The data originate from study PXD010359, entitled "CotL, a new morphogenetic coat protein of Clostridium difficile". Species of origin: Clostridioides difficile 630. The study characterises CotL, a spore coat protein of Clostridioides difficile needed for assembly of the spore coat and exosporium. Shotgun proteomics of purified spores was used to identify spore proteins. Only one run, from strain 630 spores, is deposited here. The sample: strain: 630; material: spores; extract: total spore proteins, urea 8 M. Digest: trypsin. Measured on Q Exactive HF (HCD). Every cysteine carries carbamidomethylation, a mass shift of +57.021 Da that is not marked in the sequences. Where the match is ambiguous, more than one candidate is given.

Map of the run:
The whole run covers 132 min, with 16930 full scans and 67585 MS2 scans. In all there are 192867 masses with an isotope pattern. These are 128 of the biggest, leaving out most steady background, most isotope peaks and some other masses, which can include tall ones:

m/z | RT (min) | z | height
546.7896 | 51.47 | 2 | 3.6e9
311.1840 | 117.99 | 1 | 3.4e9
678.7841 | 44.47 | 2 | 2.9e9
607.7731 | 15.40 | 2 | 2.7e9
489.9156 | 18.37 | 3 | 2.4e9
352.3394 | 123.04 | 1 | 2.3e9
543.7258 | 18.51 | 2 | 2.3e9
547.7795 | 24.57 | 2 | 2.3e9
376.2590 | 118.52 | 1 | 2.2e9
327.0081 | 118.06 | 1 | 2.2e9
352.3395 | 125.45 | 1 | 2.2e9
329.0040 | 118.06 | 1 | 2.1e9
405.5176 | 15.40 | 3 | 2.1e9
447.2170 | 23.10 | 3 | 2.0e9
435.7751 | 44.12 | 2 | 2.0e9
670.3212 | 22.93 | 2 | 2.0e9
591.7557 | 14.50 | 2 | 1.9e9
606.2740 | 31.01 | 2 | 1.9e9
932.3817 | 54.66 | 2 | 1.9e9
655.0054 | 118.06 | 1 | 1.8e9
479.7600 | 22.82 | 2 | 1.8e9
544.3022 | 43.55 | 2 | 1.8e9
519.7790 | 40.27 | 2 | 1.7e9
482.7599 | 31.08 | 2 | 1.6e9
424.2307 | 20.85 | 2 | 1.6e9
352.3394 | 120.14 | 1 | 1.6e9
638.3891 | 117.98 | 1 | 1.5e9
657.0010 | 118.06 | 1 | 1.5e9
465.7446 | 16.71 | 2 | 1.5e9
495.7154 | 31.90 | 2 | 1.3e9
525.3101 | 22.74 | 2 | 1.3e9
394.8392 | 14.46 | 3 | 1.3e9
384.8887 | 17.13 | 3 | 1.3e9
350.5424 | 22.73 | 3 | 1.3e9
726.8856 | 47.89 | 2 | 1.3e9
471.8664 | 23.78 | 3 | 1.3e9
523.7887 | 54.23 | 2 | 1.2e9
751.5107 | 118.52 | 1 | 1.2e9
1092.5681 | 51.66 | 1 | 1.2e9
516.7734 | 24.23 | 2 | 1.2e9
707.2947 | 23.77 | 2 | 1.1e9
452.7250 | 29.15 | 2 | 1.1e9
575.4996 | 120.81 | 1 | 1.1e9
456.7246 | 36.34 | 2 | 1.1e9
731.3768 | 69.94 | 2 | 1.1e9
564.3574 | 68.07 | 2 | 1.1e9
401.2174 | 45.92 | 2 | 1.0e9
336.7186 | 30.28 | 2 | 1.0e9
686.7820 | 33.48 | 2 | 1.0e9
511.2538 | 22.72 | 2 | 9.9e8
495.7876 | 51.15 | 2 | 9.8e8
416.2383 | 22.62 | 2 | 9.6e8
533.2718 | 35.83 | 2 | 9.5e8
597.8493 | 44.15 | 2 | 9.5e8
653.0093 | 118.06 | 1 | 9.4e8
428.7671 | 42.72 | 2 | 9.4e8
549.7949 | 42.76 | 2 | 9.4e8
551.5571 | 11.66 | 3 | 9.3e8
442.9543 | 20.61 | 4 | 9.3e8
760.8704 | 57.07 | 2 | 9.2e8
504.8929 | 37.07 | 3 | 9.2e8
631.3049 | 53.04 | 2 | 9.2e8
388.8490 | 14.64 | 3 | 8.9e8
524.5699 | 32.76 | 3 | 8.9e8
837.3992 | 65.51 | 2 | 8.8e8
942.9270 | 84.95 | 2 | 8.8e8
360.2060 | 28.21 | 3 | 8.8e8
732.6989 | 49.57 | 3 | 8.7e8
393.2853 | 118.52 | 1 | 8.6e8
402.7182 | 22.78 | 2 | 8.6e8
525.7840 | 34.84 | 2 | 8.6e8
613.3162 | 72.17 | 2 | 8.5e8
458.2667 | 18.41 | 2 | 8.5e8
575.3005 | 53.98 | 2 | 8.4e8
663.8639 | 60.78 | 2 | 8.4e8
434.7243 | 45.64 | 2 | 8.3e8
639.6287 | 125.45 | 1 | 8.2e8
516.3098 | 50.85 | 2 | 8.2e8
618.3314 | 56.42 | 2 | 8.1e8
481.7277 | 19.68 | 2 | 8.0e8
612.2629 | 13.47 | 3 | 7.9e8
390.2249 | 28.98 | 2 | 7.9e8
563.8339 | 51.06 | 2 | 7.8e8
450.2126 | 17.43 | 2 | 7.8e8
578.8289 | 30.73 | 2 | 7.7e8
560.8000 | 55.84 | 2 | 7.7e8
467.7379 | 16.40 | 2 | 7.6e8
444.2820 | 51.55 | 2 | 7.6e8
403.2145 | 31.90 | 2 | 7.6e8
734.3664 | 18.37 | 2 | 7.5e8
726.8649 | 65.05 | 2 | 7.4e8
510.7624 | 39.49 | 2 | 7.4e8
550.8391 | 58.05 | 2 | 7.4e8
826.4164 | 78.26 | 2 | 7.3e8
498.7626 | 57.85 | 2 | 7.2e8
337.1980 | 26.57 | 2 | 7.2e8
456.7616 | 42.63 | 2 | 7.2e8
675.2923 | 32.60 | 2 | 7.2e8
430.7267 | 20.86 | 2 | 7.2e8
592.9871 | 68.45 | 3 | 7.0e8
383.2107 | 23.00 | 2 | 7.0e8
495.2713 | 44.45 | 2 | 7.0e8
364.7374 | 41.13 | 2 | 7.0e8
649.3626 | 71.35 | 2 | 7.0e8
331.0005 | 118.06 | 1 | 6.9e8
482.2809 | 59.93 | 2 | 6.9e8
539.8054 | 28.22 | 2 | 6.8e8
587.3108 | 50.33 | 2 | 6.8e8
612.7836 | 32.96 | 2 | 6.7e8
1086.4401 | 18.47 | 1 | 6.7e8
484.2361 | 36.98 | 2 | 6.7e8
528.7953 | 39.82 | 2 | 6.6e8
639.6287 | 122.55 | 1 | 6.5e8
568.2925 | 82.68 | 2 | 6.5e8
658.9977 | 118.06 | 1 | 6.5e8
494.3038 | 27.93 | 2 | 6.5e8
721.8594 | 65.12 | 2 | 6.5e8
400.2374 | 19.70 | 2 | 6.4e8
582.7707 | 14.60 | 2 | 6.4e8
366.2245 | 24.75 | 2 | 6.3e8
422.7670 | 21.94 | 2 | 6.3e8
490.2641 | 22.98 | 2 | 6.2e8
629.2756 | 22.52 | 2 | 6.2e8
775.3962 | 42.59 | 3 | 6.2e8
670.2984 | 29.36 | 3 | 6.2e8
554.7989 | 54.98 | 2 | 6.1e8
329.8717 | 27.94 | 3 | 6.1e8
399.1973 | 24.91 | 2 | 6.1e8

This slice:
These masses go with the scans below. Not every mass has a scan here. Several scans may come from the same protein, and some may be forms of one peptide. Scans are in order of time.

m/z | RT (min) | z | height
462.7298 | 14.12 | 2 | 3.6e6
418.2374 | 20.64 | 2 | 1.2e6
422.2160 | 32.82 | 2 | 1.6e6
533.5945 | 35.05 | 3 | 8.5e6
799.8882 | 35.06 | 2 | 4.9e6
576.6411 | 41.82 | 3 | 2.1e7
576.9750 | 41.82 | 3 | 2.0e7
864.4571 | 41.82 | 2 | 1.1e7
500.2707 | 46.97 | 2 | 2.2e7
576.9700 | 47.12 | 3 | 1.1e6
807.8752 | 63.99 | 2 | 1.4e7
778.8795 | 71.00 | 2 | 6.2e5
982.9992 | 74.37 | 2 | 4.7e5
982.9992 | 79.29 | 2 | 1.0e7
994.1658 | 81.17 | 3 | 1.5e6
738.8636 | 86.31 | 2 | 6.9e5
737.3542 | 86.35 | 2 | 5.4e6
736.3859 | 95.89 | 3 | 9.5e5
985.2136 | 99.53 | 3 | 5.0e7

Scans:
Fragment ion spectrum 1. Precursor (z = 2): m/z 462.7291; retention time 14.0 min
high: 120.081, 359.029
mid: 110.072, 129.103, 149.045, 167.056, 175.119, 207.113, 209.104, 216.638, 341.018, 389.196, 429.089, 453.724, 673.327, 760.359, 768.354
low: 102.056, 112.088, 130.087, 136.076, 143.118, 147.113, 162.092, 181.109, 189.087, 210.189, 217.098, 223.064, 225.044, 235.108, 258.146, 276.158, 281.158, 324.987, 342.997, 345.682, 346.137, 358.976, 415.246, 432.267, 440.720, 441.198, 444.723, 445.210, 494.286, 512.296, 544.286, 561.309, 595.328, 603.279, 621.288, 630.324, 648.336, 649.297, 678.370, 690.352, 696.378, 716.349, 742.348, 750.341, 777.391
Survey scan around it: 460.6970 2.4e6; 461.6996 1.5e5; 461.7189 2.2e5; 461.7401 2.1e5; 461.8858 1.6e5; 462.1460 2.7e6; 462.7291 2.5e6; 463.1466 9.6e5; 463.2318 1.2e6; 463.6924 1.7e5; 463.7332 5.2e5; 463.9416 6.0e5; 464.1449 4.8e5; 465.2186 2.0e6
Leading candidate: FSEETRR [0.80] or anything else [0.20]
Matched peaks: {"immonium E": 102.056, "immonium R-NH3": 112.088, "immonium F": 120.081, "y1": 175.119, "a2": 207.113, "b2-H2O": 217.098, "b2": 235.108, "y4++": 281.158, "y5++": 345.682, "b3-H2O": 346.137, "y6++": 389.196, "y3-NH3": 415.246, "y3": 432.267, "precursor-H2O++": 453.724, "y4-NH3": 544.286, "y4": 561.309, "y5-NH3": 673.327, "y5": 690.352, "b6": 750.341, "y6-NH3": 760.359, "y6": 777.391}

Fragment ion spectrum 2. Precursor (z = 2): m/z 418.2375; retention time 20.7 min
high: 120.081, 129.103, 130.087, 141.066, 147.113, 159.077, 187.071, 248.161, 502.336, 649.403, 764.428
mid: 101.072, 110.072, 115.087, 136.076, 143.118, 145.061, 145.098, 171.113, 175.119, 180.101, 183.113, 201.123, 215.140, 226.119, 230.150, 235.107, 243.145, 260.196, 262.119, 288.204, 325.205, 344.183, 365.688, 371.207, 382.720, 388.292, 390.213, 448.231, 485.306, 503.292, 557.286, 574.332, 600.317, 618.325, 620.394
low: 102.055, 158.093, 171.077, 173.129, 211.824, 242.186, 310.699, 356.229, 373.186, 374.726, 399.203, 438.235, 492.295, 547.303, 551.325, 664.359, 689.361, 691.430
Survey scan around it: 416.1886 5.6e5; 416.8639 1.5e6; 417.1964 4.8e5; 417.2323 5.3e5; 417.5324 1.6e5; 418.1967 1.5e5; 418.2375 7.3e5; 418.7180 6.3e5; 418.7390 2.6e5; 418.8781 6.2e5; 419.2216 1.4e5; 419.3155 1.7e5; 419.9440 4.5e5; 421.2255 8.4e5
Leading candidate: ADFNKLK [0.98]
From: ABC-type transport system, extracellular solute-binding protein (CD630_19790, Q187U0)
Matched peaks: {"immonium F": 120.081, "y1-H2O": 129.103, "y1-NH3": 130.087, "y1": 147.113, "a2": 159.077, "b2": 187.071, "y2-H2O": 242.186, "internal NK": 243.145, "y2": 260.196, "internal FN": 262.119, "y5++": 325.205, "internal NKL": 356.229, "y6++": 382.720, "y3": 388.292, "internal FNK": 390.213, "y4-NH3": 485.306, "y4": 502.336, "y5": 649.403, "b6": 689.361, "y6": 764.428}

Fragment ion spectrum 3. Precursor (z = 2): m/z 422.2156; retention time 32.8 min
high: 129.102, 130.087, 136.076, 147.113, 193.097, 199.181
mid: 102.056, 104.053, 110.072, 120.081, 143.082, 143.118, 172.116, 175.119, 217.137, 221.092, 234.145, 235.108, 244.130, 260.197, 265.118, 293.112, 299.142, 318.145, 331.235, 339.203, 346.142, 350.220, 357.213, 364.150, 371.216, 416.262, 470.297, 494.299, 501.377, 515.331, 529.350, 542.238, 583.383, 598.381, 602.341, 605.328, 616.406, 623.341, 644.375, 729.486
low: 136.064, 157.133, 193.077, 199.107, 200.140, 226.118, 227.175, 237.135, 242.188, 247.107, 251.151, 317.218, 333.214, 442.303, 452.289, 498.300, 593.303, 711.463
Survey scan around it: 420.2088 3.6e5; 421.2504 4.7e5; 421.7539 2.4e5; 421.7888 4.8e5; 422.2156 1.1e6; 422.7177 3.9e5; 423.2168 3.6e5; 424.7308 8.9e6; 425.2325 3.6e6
Leading candidate: GYEYAIK [0.85] or anything else [0.15]
From: ABC-type transport system, extracellular solute-binding protein (CD630_19790, Q187U0)
Matched peaks: {"immonium E": 102.056, "y1-H2O": 129.102, "y1-NH3": 130.087, "immonium Y": 136.076, "y1": 147.113, "a2": 193.097, "b2": 221.092, "internal YA": 235.108, "y2-H2O": 242.188, "y2": 260.197, "internal YE-CO": 265.118, "internal YE": 293.112, "y3": 331.235, "internal EYA-H2O": 346.142, "internal EYA": 364.150, "y4": 494.299, "y5-H2O": 605.328, "y5": 623.341}

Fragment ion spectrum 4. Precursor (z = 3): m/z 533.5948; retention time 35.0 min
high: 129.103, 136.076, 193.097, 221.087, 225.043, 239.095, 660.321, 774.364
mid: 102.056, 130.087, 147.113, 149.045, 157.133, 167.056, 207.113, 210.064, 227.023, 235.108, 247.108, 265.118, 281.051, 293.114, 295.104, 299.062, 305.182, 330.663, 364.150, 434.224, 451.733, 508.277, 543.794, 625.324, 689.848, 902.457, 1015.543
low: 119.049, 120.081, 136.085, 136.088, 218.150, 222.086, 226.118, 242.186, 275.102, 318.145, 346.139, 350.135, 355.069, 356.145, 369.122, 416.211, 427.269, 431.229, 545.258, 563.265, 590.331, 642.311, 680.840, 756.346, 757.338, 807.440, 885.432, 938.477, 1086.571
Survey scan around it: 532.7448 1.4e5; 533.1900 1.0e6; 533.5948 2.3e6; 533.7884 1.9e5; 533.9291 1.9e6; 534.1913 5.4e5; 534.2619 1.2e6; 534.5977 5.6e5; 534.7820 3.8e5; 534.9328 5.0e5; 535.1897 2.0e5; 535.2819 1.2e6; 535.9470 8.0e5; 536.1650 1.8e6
Compared with scan 3, this peptide measures about 755.35 Da heavier. Recurring here: scan 3's y1. Moved by the same mass: that scan's y2 to 1015.543 (y9 here), y3 to 1086.571 (y10 here).
Leading candidate: GYEYAIKNPEESAK [0.95]
From: ABC-type transport system, extracellular solute-binding protein (CD630_19790, Q187U0)
Matched peaks: {"immonium E": 102.056, "y1-H2O": 129.103, "y1-NH3": 130.087, "immonium Y": 136.076, "y1": 147.113, "a2": 193.097, "internal YA-CO": 207.113, "y2": 218.150, "internal YA": 235.108, "internal IK": 242.186, "internal YE-CO": 265.118, "internal YE-H2O": 275.102, "internal YE": 293.114, "y3": 305.182, "y6++": 330.663, "internal EYA-H2O": 346.139, "b3": 350.135, "internal PEE": 356.145, "internal EYA": 364.150, "y4-H2O": 416.211, "internal AIKN": 427.269, "y4": 434.224, "y8++": 451.733, "y9++": 508.277, "y10++": 543.794, "y5-H2O": 545.258, "y5": 563.265, "y11++": 625.324, "y6-H2O": 642.311, "y6": 660.321, "y12-H2O++": 680.840, "y12++": 689.848, "y7-H2O": 756.346, "y7-NH3": 757.338, "y7": 774.364, "y8-NH3": 885.432, "y8": 902.457, "y9": 1015.543, "y10": 1086.571}

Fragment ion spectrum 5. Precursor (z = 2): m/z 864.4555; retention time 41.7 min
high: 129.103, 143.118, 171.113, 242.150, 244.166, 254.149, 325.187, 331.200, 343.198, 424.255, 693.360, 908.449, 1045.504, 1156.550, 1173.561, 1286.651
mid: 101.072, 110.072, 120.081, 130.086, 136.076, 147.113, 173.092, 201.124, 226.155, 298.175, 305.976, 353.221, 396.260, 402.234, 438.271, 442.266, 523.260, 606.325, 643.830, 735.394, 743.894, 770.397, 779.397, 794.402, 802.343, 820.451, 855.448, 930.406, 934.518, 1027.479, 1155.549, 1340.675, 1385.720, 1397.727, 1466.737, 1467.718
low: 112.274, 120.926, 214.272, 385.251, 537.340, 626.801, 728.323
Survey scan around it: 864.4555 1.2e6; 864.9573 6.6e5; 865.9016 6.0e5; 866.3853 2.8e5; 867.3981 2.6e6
Leading candidate: AVATVIQHNTSGFASPK [0.99]
From: ABC-type transport system, extracellular solute-binding protein (CD630_19790, Q187U0)
Matched peaks: {"immonium Q": 101.072, "immonium H": 110.072, "immonium F": 120.081, "y1-H2O": 129.103, "y1-NH3": 130.086, "a2": 143.118, "y1": 147.113, "b2": 171.113, "internal AT": 173.092, "internal TV": 201.124, "y2-H2O": 226.155, "b3": 242.150, "y2": 244.166, "b4-H2O": 325.187, "y3": 331.200, "b4": 343.198, "y4": 402.234, "b5-H2O": 424.255, "b5": 442.266, "y10++": 523.260, "b6-H2O": 537.340, "y6": 606.325, "y12++": 643.830, "y7": 693.360, "y14++": 743.894, "y15-H2O++": 770.397, "y15++": 779.397, "y8": 794.402, "b8": 820.451, "precursor-H2O++": 855.448, "y9": 908.449, "b9": 934.518, "y10-H2O": 1027.479, "y10": 1045.504, "y11-H2O": 1155.549, "y11-NH3": 1156.550, "y11": 1173.561, "y12": 1286.651, "y13": 1385.720, "b14": 1397.727, "b15-H2O": 1466.737, "b15-NH3": 1467.718}

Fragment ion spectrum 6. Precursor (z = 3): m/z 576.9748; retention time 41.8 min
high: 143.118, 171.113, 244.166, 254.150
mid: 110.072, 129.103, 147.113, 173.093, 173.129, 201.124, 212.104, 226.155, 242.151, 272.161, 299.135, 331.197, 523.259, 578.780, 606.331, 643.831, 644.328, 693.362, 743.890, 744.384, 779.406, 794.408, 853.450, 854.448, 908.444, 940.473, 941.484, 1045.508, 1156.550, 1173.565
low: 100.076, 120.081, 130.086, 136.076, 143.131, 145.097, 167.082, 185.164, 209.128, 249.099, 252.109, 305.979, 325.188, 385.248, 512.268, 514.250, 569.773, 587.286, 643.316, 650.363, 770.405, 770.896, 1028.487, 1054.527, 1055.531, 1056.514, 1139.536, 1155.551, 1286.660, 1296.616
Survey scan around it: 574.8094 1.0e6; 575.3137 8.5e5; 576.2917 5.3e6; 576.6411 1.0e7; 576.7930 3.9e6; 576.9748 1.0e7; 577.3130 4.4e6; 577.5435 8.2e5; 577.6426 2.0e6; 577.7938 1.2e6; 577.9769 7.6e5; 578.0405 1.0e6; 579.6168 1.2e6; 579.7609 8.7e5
Leading candidate: AVATVIQHNTSGFASPK isolated at M+1 [0.99]
From: ABC-type transport system, extracellular solute-binding protein (CD630_19790, Q187U0)
Matched peaks: {"immonium H": 110.072, "immonium F": 120.081, "y1-H2O": 129.103, "y1-NH3": 130.086, "a2": 143.118, "internal AT-CO": 145.097, "y1": 147.113, "b2": 171.113, "internal AT": 173.093, "internal TV-CO": 173.129, "internal TV": 201.124, "y2-H2O": 226.155, "b3": 242.151, "y2": 244.166, "internal HN": 252.109, "internal VAT-H2O": 254.150, "internal VAT": 272.161, "b4-H2O": 325.188, "y3": 331.197, "internal ATVI": 385.248, "y10-H2O++": 514.250, "y10++": 523.259, "y11-NH3++": 578.780, "y11++": 587.286, "y6": 606.331, "y12++": 643.831, "y12++ isotope": 644.328, "y7": 693.362, "y14++": 743.890, "y15-H2O++": 770.405, "y15-NH3++": 770.896, "y15++": 779.406, "y8": 794.408, "y9": 908.444, "y10-NH3": 1028.487, "y10": 1045.508, "y11-H2O": 1155.551, "y11-NH3": 1156.550, "y11": 1173.565, "y12": 1286.660}

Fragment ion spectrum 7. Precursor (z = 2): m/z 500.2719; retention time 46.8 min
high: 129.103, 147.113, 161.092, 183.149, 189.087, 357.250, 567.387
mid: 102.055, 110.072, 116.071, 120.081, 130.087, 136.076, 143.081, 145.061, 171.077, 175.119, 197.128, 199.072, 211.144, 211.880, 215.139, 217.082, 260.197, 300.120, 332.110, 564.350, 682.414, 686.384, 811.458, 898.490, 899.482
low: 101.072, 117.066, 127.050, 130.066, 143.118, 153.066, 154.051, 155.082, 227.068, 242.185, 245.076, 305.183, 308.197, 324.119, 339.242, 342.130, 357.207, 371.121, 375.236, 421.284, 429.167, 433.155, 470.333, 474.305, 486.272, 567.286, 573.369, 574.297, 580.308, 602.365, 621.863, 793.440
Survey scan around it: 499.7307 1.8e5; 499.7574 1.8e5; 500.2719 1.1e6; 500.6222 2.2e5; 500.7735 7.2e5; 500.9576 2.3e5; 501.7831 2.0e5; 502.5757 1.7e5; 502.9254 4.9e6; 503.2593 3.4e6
Leading candidate: TSEDPLPIK [0.99]
From: ABC-type transport system, extracellular solute-binding protein (CD630_19790, Q187U0)
Matched peaks: {"immonium E": 102.055, "y1-H2O": 129.103, "y1-NH3": 130.087, "y1": 147.113, "a2": 161.092, "b2-H2O": 171.077, "internal PL-CO": 183.149, "b2": 189.087, "internal SE-H2O": 199.072, "internal PL": 211.144, "internal SE": 217.082, "internal ED-H2O": 227.068, "y2-H2O": 242.185, "internal ED": 245.076, "y2": 260.197, "b3-H2O": 300.120, "internal PLP": 308.197, "internal EDP-H2O": 324.119, "internal SED": 332.110, "y3-H2O": 339.242, "internal EDP": 342.130, "y3": 357.250, "internal PLPI": 421.284, "b4": 433.155, "y4": 470.333, "y5": 567.387, "y6": 682.414, "y7-H2O": 793.440, "y7": 811.458, "y8": 898.490}

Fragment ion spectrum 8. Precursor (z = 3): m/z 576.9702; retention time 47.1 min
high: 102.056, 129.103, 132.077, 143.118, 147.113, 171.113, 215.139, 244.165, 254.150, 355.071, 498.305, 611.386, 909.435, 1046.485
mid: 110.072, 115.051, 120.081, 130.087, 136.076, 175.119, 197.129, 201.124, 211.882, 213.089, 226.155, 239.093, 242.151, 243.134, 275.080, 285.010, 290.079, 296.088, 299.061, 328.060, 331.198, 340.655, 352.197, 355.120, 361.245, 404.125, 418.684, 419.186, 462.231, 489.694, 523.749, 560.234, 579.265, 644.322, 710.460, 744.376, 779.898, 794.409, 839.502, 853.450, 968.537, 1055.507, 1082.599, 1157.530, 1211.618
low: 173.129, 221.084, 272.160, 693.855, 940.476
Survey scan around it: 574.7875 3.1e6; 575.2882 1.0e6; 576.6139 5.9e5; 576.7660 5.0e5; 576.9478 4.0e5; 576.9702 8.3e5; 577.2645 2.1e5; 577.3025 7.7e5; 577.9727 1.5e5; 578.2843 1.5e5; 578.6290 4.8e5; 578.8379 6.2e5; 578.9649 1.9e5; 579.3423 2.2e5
Relative to scan 5, the neutral mass is about 0.99 Da heavier. Recurring here: that scan's b2, b3, y1, y2, y3 and y8. Shifted by that mass, divided by the ion's charge: scan 5's y9 to 909.435, y10 to 1046.485, y10++ to 523.749, y12++ to 644.322, y14++ to 744.376.
Leading candidate: AVATVIQHN(deam)TSGFASPK [0.98]
From: ABC-type transport system, extracellular solute-binding protein (CD630_19790, Q187U0)
Matched peaks: {"immonium H": 110.072, "immonium F": 120.081, "y1-H2O": 129.103, "y1-NH3": 130.087, "a2": 143.118, "y1": 147.113, "b2": 171.113, "y2-H2O": 226.155, "b3": 242.151, "y2": 244.165, "internal VAT-H2O": 254.150, "internal VAT": 272.160, "y3": 331.198, "y10++": 523.749, "y11-NH3++": 579.265, "y12++": 644.322, "y13++": 693.855, "y14++": 744.376, "y15++": 779.898, "y8": 794.409, "y9": 909.435, "y10": 1046.485, "y11-NH3": 1157.530}

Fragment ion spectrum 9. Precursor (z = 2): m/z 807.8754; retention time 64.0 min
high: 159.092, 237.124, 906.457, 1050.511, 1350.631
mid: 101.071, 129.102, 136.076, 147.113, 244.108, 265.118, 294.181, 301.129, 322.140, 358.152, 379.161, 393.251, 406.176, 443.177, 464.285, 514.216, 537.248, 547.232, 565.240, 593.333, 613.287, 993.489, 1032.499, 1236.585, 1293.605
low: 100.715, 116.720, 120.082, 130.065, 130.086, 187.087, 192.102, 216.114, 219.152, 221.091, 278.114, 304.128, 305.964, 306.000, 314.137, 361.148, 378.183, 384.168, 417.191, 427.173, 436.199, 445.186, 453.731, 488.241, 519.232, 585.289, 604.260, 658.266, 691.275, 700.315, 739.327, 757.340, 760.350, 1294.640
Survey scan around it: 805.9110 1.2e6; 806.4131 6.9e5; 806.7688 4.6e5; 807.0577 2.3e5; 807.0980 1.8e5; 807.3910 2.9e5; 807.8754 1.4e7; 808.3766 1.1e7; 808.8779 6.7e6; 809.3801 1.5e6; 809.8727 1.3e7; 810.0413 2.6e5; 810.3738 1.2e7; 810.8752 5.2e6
Leading candidate: TYGGWGSPSEEAVFK [0.99]
From: ABC-type transport system, extracellular solute-binding protein (CD630_19790, Q187U0)
Matched peaks: {"immonium F": 120.082, "y1-H2O": 129.102, "y1-NH3": 130.086, "immonium Y": 136.076, "y1": 147.113, "immonium W": 159.092, "internal GW-CO": 216.114, "internal YG": 221.091, "a2": 237.124, "internal GW": 244.108, "b2": 265.118, "internal YGG": 278.114, "y2": 294.181, "internal GGW": 301.129, "b3-H2O": 304.128, "internal PSE": 314.137, "b3": 322.140, "internal GGWG": 358.152, "b4-H2O": 361.148, "b4": 379.161, "y3": 393.251, "internal PSEE": 443.177, "y8++": 453.731, "y4": 464.285, "y9-H2O++": 488.241, "internal PSEEA": 514.216, "a5": 537.248, "b5-H2O": 547.232, "b5": 565.240, "y5": 593.333, "y8": 906.457, "y9": 993.489, "y10-H2O": 1032.499, "y10": 1050.511, "y11": 1236.585, "y12": 1293.605, "y13": 1350.631}

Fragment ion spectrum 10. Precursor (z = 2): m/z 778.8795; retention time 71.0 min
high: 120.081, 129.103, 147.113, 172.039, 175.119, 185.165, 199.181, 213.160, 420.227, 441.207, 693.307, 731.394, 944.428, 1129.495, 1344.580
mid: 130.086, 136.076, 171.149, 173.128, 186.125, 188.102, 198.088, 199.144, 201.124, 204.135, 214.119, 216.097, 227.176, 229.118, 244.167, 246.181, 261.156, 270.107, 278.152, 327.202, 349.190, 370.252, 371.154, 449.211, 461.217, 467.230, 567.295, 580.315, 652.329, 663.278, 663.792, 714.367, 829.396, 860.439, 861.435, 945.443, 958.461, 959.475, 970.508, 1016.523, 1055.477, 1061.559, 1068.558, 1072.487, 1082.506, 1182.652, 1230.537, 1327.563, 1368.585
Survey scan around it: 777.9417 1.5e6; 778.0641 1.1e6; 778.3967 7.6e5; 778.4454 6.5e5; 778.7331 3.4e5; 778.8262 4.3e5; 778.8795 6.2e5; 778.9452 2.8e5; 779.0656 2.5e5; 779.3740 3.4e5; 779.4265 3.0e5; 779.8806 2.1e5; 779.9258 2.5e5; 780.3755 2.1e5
Leading candidate: IVNTGQDDFFAAMK [0.90]
From: ABC-type transport system, extracellular solute-binding protein (CD630_19790, Q187U0)
Matched peaks: {"immonium F": 120.081, "y1-H2O": 129.103, "y1-NH3": 130.086, "y1": 147.113, "a2": 185.165, "internal VN-CO": 186.125, "internal NT-CO": 188.102, "internal NT-H2O": 198.088, "b2": 213.160, "internal VN": 214.119, "internal NT": 216.097, "y2": 278.152, "b3": 327.202, "y3": 349.190, "y4": 420.227, "y5": 567.295, "y12-H2O++": 663.792, "y6": 714.367, "y7": 829.396, "y8": 944.428, "y9": 1072.487, "y10": 1129.495, "y11": 1230.537, "y12-NH3": 1327.563, "y12": 1344.580}

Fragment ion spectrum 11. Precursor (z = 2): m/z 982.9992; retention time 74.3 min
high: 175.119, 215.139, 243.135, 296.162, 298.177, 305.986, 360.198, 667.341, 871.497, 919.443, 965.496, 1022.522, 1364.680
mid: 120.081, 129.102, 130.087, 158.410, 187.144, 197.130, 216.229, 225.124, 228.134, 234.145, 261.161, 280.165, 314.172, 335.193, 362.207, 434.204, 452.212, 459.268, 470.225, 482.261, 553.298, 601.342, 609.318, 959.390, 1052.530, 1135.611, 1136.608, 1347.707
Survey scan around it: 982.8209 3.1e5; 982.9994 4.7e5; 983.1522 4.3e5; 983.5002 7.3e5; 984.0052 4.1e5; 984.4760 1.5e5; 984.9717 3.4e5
Leading candidate: EIASSIDNLGGQINAFTSK [0.50] or EIASSIDNLGGQLNAFTSK [0.50]
From: Peptidase, M16 family (CD630_13200, Q18BI7)
Matched peaks (top candidate): {"immonium F": 120.081, "y1-H2O": 129.102, "y1-NH3": 130.087, "a2": 215.139, "b2-H2O": 225.124, "internal NL": 228.134, "y2": 234.145, "b2": 243.135, "b3-H2O": 296.162, "b3": 314.172, "y3": 335.193, "internal NAFT": 434.204, "b5-H2O": 470.225, "y4": 482.261, "y5": 553.298, "y6": 667.341, "y9": 965.496, "y10": 1022.522, "y11": 1135.611, "y11 isotope": 1136.608, "y13": 1364.680}

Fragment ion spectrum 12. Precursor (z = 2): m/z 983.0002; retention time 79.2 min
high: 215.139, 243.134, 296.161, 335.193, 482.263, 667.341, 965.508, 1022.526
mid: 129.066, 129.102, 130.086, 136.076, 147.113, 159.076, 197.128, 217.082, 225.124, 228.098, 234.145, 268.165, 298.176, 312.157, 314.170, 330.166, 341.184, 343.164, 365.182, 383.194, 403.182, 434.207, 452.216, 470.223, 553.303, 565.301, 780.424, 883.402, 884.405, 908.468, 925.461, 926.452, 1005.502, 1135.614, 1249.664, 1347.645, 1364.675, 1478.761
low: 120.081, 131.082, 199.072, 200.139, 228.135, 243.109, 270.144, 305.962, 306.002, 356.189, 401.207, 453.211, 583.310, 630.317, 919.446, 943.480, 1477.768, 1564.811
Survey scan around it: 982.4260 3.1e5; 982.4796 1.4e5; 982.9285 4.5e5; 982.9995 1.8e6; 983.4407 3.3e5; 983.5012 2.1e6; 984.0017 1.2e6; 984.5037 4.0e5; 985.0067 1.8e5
Leading candidate: EIASSIDNLGGQINAFTSK [0.50] or EIASSIDNLGGQLNAFTSK [0.50]
From: Peptidase, M16 family (CD630_13200, Q18BI7)
Matched peaks (top candidate): {"immonium F": 120.081, "y1-H2O": 129.102, "y1-NH3": 130.086, "internal AS-CO": 131.082, "y1": 147.113, "internal AS": 159.076, "internal NL-CO": 200.139, "a2": 215.139, "b2-H2O": 225.124, "internal NL": 228.135, "y2": 234.145, "internal GGQ": 243.109, "b2": 243.134, "b3-H2O": 296.161, "b3": 314.170, "y3": 335.193, "internal IDN": 343.164, "b4-H2O": 383.194, "b4": 401.207, "internal SSID": 403.182, "internal NAFT": 434.207, "b5-H2O": 470.223, "y4": 482.263, "y5": 553.303, "b6-H2O": 583.310, "y6": 667.341, "y7": 780.424, "b9-H2O": 925.461, "b9-NH3": 926.452, "b9": 943.480, "y9": 965.508, "y10-NH3": 1005.502, "y10": 1022.526, "y11": 1135.614, "y12": 1249.664, "y13-NH3": 1347.645, "y13": 1364.675, "y14": 1477.768, "y15": 1564.811}

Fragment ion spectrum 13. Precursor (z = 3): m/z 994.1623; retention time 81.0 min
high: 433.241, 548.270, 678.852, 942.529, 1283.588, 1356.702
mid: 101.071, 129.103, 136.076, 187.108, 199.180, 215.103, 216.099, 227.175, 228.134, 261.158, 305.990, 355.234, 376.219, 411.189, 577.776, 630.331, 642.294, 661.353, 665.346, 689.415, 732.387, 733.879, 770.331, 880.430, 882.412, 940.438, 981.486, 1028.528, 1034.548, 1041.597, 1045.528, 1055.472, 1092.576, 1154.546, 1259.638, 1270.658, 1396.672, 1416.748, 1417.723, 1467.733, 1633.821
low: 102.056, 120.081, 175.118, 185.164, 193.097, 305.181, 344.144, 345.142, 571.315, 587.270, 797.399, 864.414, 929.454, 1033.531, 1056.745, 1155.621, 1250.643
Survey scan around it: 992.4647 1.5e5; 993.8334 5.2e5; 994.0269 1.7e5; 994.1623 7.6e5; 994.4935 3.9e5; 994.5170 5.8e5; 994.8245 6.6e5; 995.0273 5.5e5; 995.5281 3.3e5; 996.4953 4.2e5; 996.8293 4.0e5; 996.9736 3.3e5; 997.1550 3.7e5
Leading candidate: GYYKEEGLDVEIVQPPESGAETLVATGK isolated at M+1 [0.60] or GYYKEEGLDVEIVQ(deam)PPESGAETLVATGK [0.25]
From: ABC-type transport system, extracellular solute-binding protein (CD630_19790, Q187U0)
Matched peaks (top candidate): {"immonium Q": 101.071, "immonium E": 102.056, "y1-H2O": 129.103, "immonium Y": 136.076, "y2-NH3": 187.108, "a2": 193.097, "internal DV": 215.103, "internal SGA": 216.099, "internal VQ": 228.134, "y3": 305.181, "internal DVE": 344.144, "internal ESGA": 345.142, "y4": 376.219, "internal PPES": 411.189, "b10++": 577.776, "y13++": 630.331, "b11++": 642.294, "y14++": 678.852, "y7": 689.415, "y15-H2O++": 733.879, "b6": 770.331, "b8": 940.438, "b9": 1055.472, "b10": 1154.546, "y13": 1259.638, "b11": 1283.588, "y14": 1356.702, "b12": 1396.672, "y15-NH3": 1467.733}

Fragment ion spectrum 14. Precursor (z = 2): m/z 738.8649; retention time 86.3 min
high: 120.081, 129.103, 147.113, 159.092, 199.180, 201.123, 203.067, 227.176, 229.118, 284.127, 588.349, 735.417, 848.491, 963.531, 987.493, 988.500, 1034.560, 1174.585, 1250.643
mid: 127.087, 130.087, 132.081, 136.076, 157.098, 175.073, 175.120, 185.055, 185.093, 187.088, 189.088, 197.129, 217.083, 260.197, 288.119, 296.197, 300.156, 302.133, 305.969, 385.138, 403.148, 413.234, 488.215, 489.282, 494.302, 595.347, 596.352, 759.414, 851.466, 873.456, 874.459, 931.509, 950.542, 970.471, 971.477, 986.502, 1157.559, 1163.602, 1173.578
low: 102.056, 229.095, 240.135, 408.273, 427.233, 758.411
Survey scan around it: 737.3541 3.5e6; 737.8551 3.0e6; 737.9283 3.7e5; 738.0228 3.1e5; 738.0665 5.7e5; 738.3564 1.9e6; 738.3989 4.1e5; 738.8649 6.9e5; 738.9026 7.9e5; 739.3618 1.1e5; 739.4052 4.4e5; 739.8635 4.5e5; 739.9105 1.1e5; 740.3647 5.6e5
Leading candidate: DSVWNNYTSFLK isolated at M+3 [0.35] or DSVWNN(deam)YTSFLK isolated at M+2 [0.30] or DSVWN(deam)NYTSFLK isolated at M+2 [0.20]
From: ABC-type transport system, extracellular solute-binding protein (CD630_19790, Q187U0)
Matched peaks (top candidate): {"immonium F": 120.081, "y1-H2O": 129.103, "y1-NH3": 130.087, "immonium Y": 136.076, "y1": 147.113, "immonium W": 159.092, "a2": 175.073, "b2-H2O": 185.055, "b2": 203.067, "y2": 260.197, "b3-H2O": 284.127, "b3": 302.133, "b4": 488.215, "y4": 494.302, "y5": 595.347, "y5 isotope": 596.352, "y6": 758.411, "y6 isotope": 759.414, "y8": 986.502}

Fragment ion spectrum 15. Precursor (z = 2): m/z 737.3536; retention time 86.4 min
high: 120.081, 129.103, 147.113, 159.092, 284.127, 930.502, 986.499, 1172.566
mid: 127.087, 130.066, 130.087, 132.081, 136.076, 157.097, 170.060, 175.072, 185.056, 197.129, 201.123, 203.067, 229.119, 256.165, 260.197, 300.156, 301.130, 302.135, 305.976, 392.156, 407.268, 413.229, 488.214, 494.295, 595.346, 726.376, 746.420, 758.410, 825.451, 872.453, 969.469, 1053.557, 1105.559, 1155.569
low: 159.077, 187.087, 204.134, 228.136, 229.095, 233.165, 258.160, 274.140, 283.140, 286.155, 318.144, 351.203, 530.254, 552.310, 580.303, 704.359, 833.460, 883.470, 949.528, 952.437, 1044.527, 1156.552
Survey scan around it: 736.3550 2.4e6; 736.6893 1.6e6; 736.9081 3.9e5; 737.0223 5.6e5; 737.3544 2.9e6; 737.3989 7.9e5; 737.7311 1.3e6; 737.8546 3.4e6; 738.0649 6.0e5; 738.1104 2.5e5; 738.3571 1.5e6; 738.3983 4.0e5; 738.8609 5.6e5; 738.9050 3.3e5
Leading candidate: DSVWNNYTSFLK [0.99]
From: ABC-type transport system, extracellular solute-binding protein (CD630_19790, Q187U0)
Matched peaks: {"immonium F": 120.081, "y1-H2O": 129.103, "y1-NH3": 130.087, "immonium Y": 136.076, "y1": 147.113, "immonium W": 159.092, "a2": 175.072, "b2-H2O": 185.056, "b2": 203.067, "internal NN": 229.095, "internal VW-CO": 258.160, "y2": 260.197, "a3": 274.140, "b3-H2O": 284.127, "internal VW": 286.155, "internal WN": 301.130, "b3": 302.135, "internal NNY": 392.156, "y3": 407.268, "b4": 488.214, "y4": 494.295, "y5": 595.346, "y6": 758.410, "y7": 872.453, "y8-NH3": 969.469, "y8": 986.499, "y9": 1172.566}

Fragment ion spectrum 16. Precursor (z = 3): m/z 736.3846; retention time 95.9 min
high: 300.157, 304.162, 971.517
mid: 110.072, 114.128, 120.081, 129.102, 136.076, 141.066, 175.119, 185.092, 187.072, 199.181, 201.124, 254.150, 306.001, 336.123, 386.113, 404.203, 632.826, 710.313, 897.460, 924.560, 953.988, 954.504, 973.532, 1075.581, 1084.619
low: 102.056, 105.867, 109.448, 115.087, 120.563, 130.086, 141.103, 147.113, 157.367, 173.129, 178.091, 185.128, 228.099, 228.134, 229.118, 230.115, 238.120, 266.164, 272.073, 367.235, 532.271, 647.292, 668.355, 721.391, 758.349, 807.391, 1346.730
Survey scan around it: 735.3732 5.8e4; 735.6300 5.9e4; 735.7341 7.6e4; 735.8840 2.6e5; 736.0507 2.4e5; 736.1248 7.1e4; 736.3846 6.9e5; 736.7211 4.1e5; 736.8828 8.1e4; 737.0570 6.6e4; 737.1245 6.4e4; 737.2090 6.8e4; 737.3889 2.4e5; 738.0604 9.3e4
Leading candidate: ADLIGYDLNFIPVKDLDER isolated at M+1 [0.99]
From: ABC-type transport system, extracellular solute-binding protein (CD630_19790, Q187U0)
Matched peaks: {"immonium E": 102.056, "immonium F": 120.081, "immonium Y": 136.076, "y1": 175.119, "b2": 187.072, "internal DL-CO": 201.124, "internal LN": 228.134, "internal DL": 229.118, "b3": 300.157, "y2": 304.162, "internal GYD": 336.123, "y4": 532.271, "y12-NH3++": 721.391, "y15++": 897.460, "y8": 971.517}

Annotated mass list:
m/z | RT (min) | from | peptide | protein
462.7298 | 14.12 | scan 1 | FSEETRR (uncertain) | -
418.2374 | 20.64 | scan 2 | ADFNKLK | ABC-type transport system, extracellular solute-binding protein (Q187U0)
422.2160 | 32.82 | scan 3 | GYEYAIK | ABC-type transport system, extracellular solute-binding protein (Q187U0)
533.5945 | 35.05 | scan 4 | GYEYAIKNPEESAK | ABC-type transport system, extracellular solute-binding protein (Q187U0)
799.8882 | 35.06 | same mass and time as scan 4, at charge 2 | GYEYAIKNPEESAK | ABC-type transport system, extracellular solute-binding protein (Q187U0)
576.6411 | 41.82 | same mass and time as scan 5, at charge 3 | AVATVIQHNTSGFASPK | ABC-type transport system, extracellular solute-binding protein (Q187U0)
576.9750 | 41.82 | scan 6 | AVATVIQHNTSGFASPK isolated at M+1 | ABC-type transport system, extracellular solute-binding protein (Q187U0)
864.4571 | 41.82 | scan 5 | AVATVIQHNTSGFASPK | ABC-type transport system, extracellular solute-binding protein (Q187U0)
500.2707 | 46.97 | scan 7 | TSEDPLPIK | ABC-type transport system, extracellular solute-binding protein (Q187U0)
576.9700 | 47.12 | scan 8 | AVATVIQHN(deam)TSGFASPK | ABC-type transport system, extracellular solute-binding protein (Q187U0)
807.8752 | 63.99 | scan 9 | TYGGWGSPSEEAVFK | ABC-type transport system, extracellular solute-binding protein (Q187U0)
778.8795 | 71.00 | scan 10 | IVNTGQDDFFAAMK | ABC-type transport system, extracellular solute-binding protein (Q187U0)
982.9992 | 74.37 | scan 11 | EIASSIDNLGGQINAFTSK (I or L uncertain) | Peptidase, M16 family (Q18BI7)
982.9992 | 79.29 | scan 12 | EIASSIDNLGGQINAFTSK (I or L uncertain) | Peptidase, M16 family (Q18BI7)
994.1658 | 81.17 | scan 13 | GYYKEEGLDVEIVQPPESGAETLVATGK isolated at M+1 (uncertain) | ABC-type transport system, extracellular solute-binding protein (Q187U0)
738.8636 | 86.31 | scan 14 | DSVWNNYTSFLK isolated at M+3 (uncertain) | ABC-type transport system, extracellular solute-binding protein (Q187U0)
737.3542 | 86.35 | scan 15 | DSVWNNYTSFLK | ABC-type transport system, extracellular solute-binding protein (Q187U0)
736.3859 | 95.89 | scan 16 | ADLIGYDLNFIPVKDLDER isolated at M+1 | ABC-type transport system, extracellular solute-binding protein (Q187U0)
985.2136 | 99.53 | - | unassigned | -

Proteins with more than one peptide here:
- Scans 2, 3, 4, 5, 6, 7, 8, 9, 10, 13, 14, 15 and 16: 10 peptides of ABC-type transport system, extracellular solute-binding protein (CD630_19790, Q187U0). These scans cover residues 64-91, 107-132, 146-160, 168-188, 204-222, 254-267 and 304-315 of its 337 residues.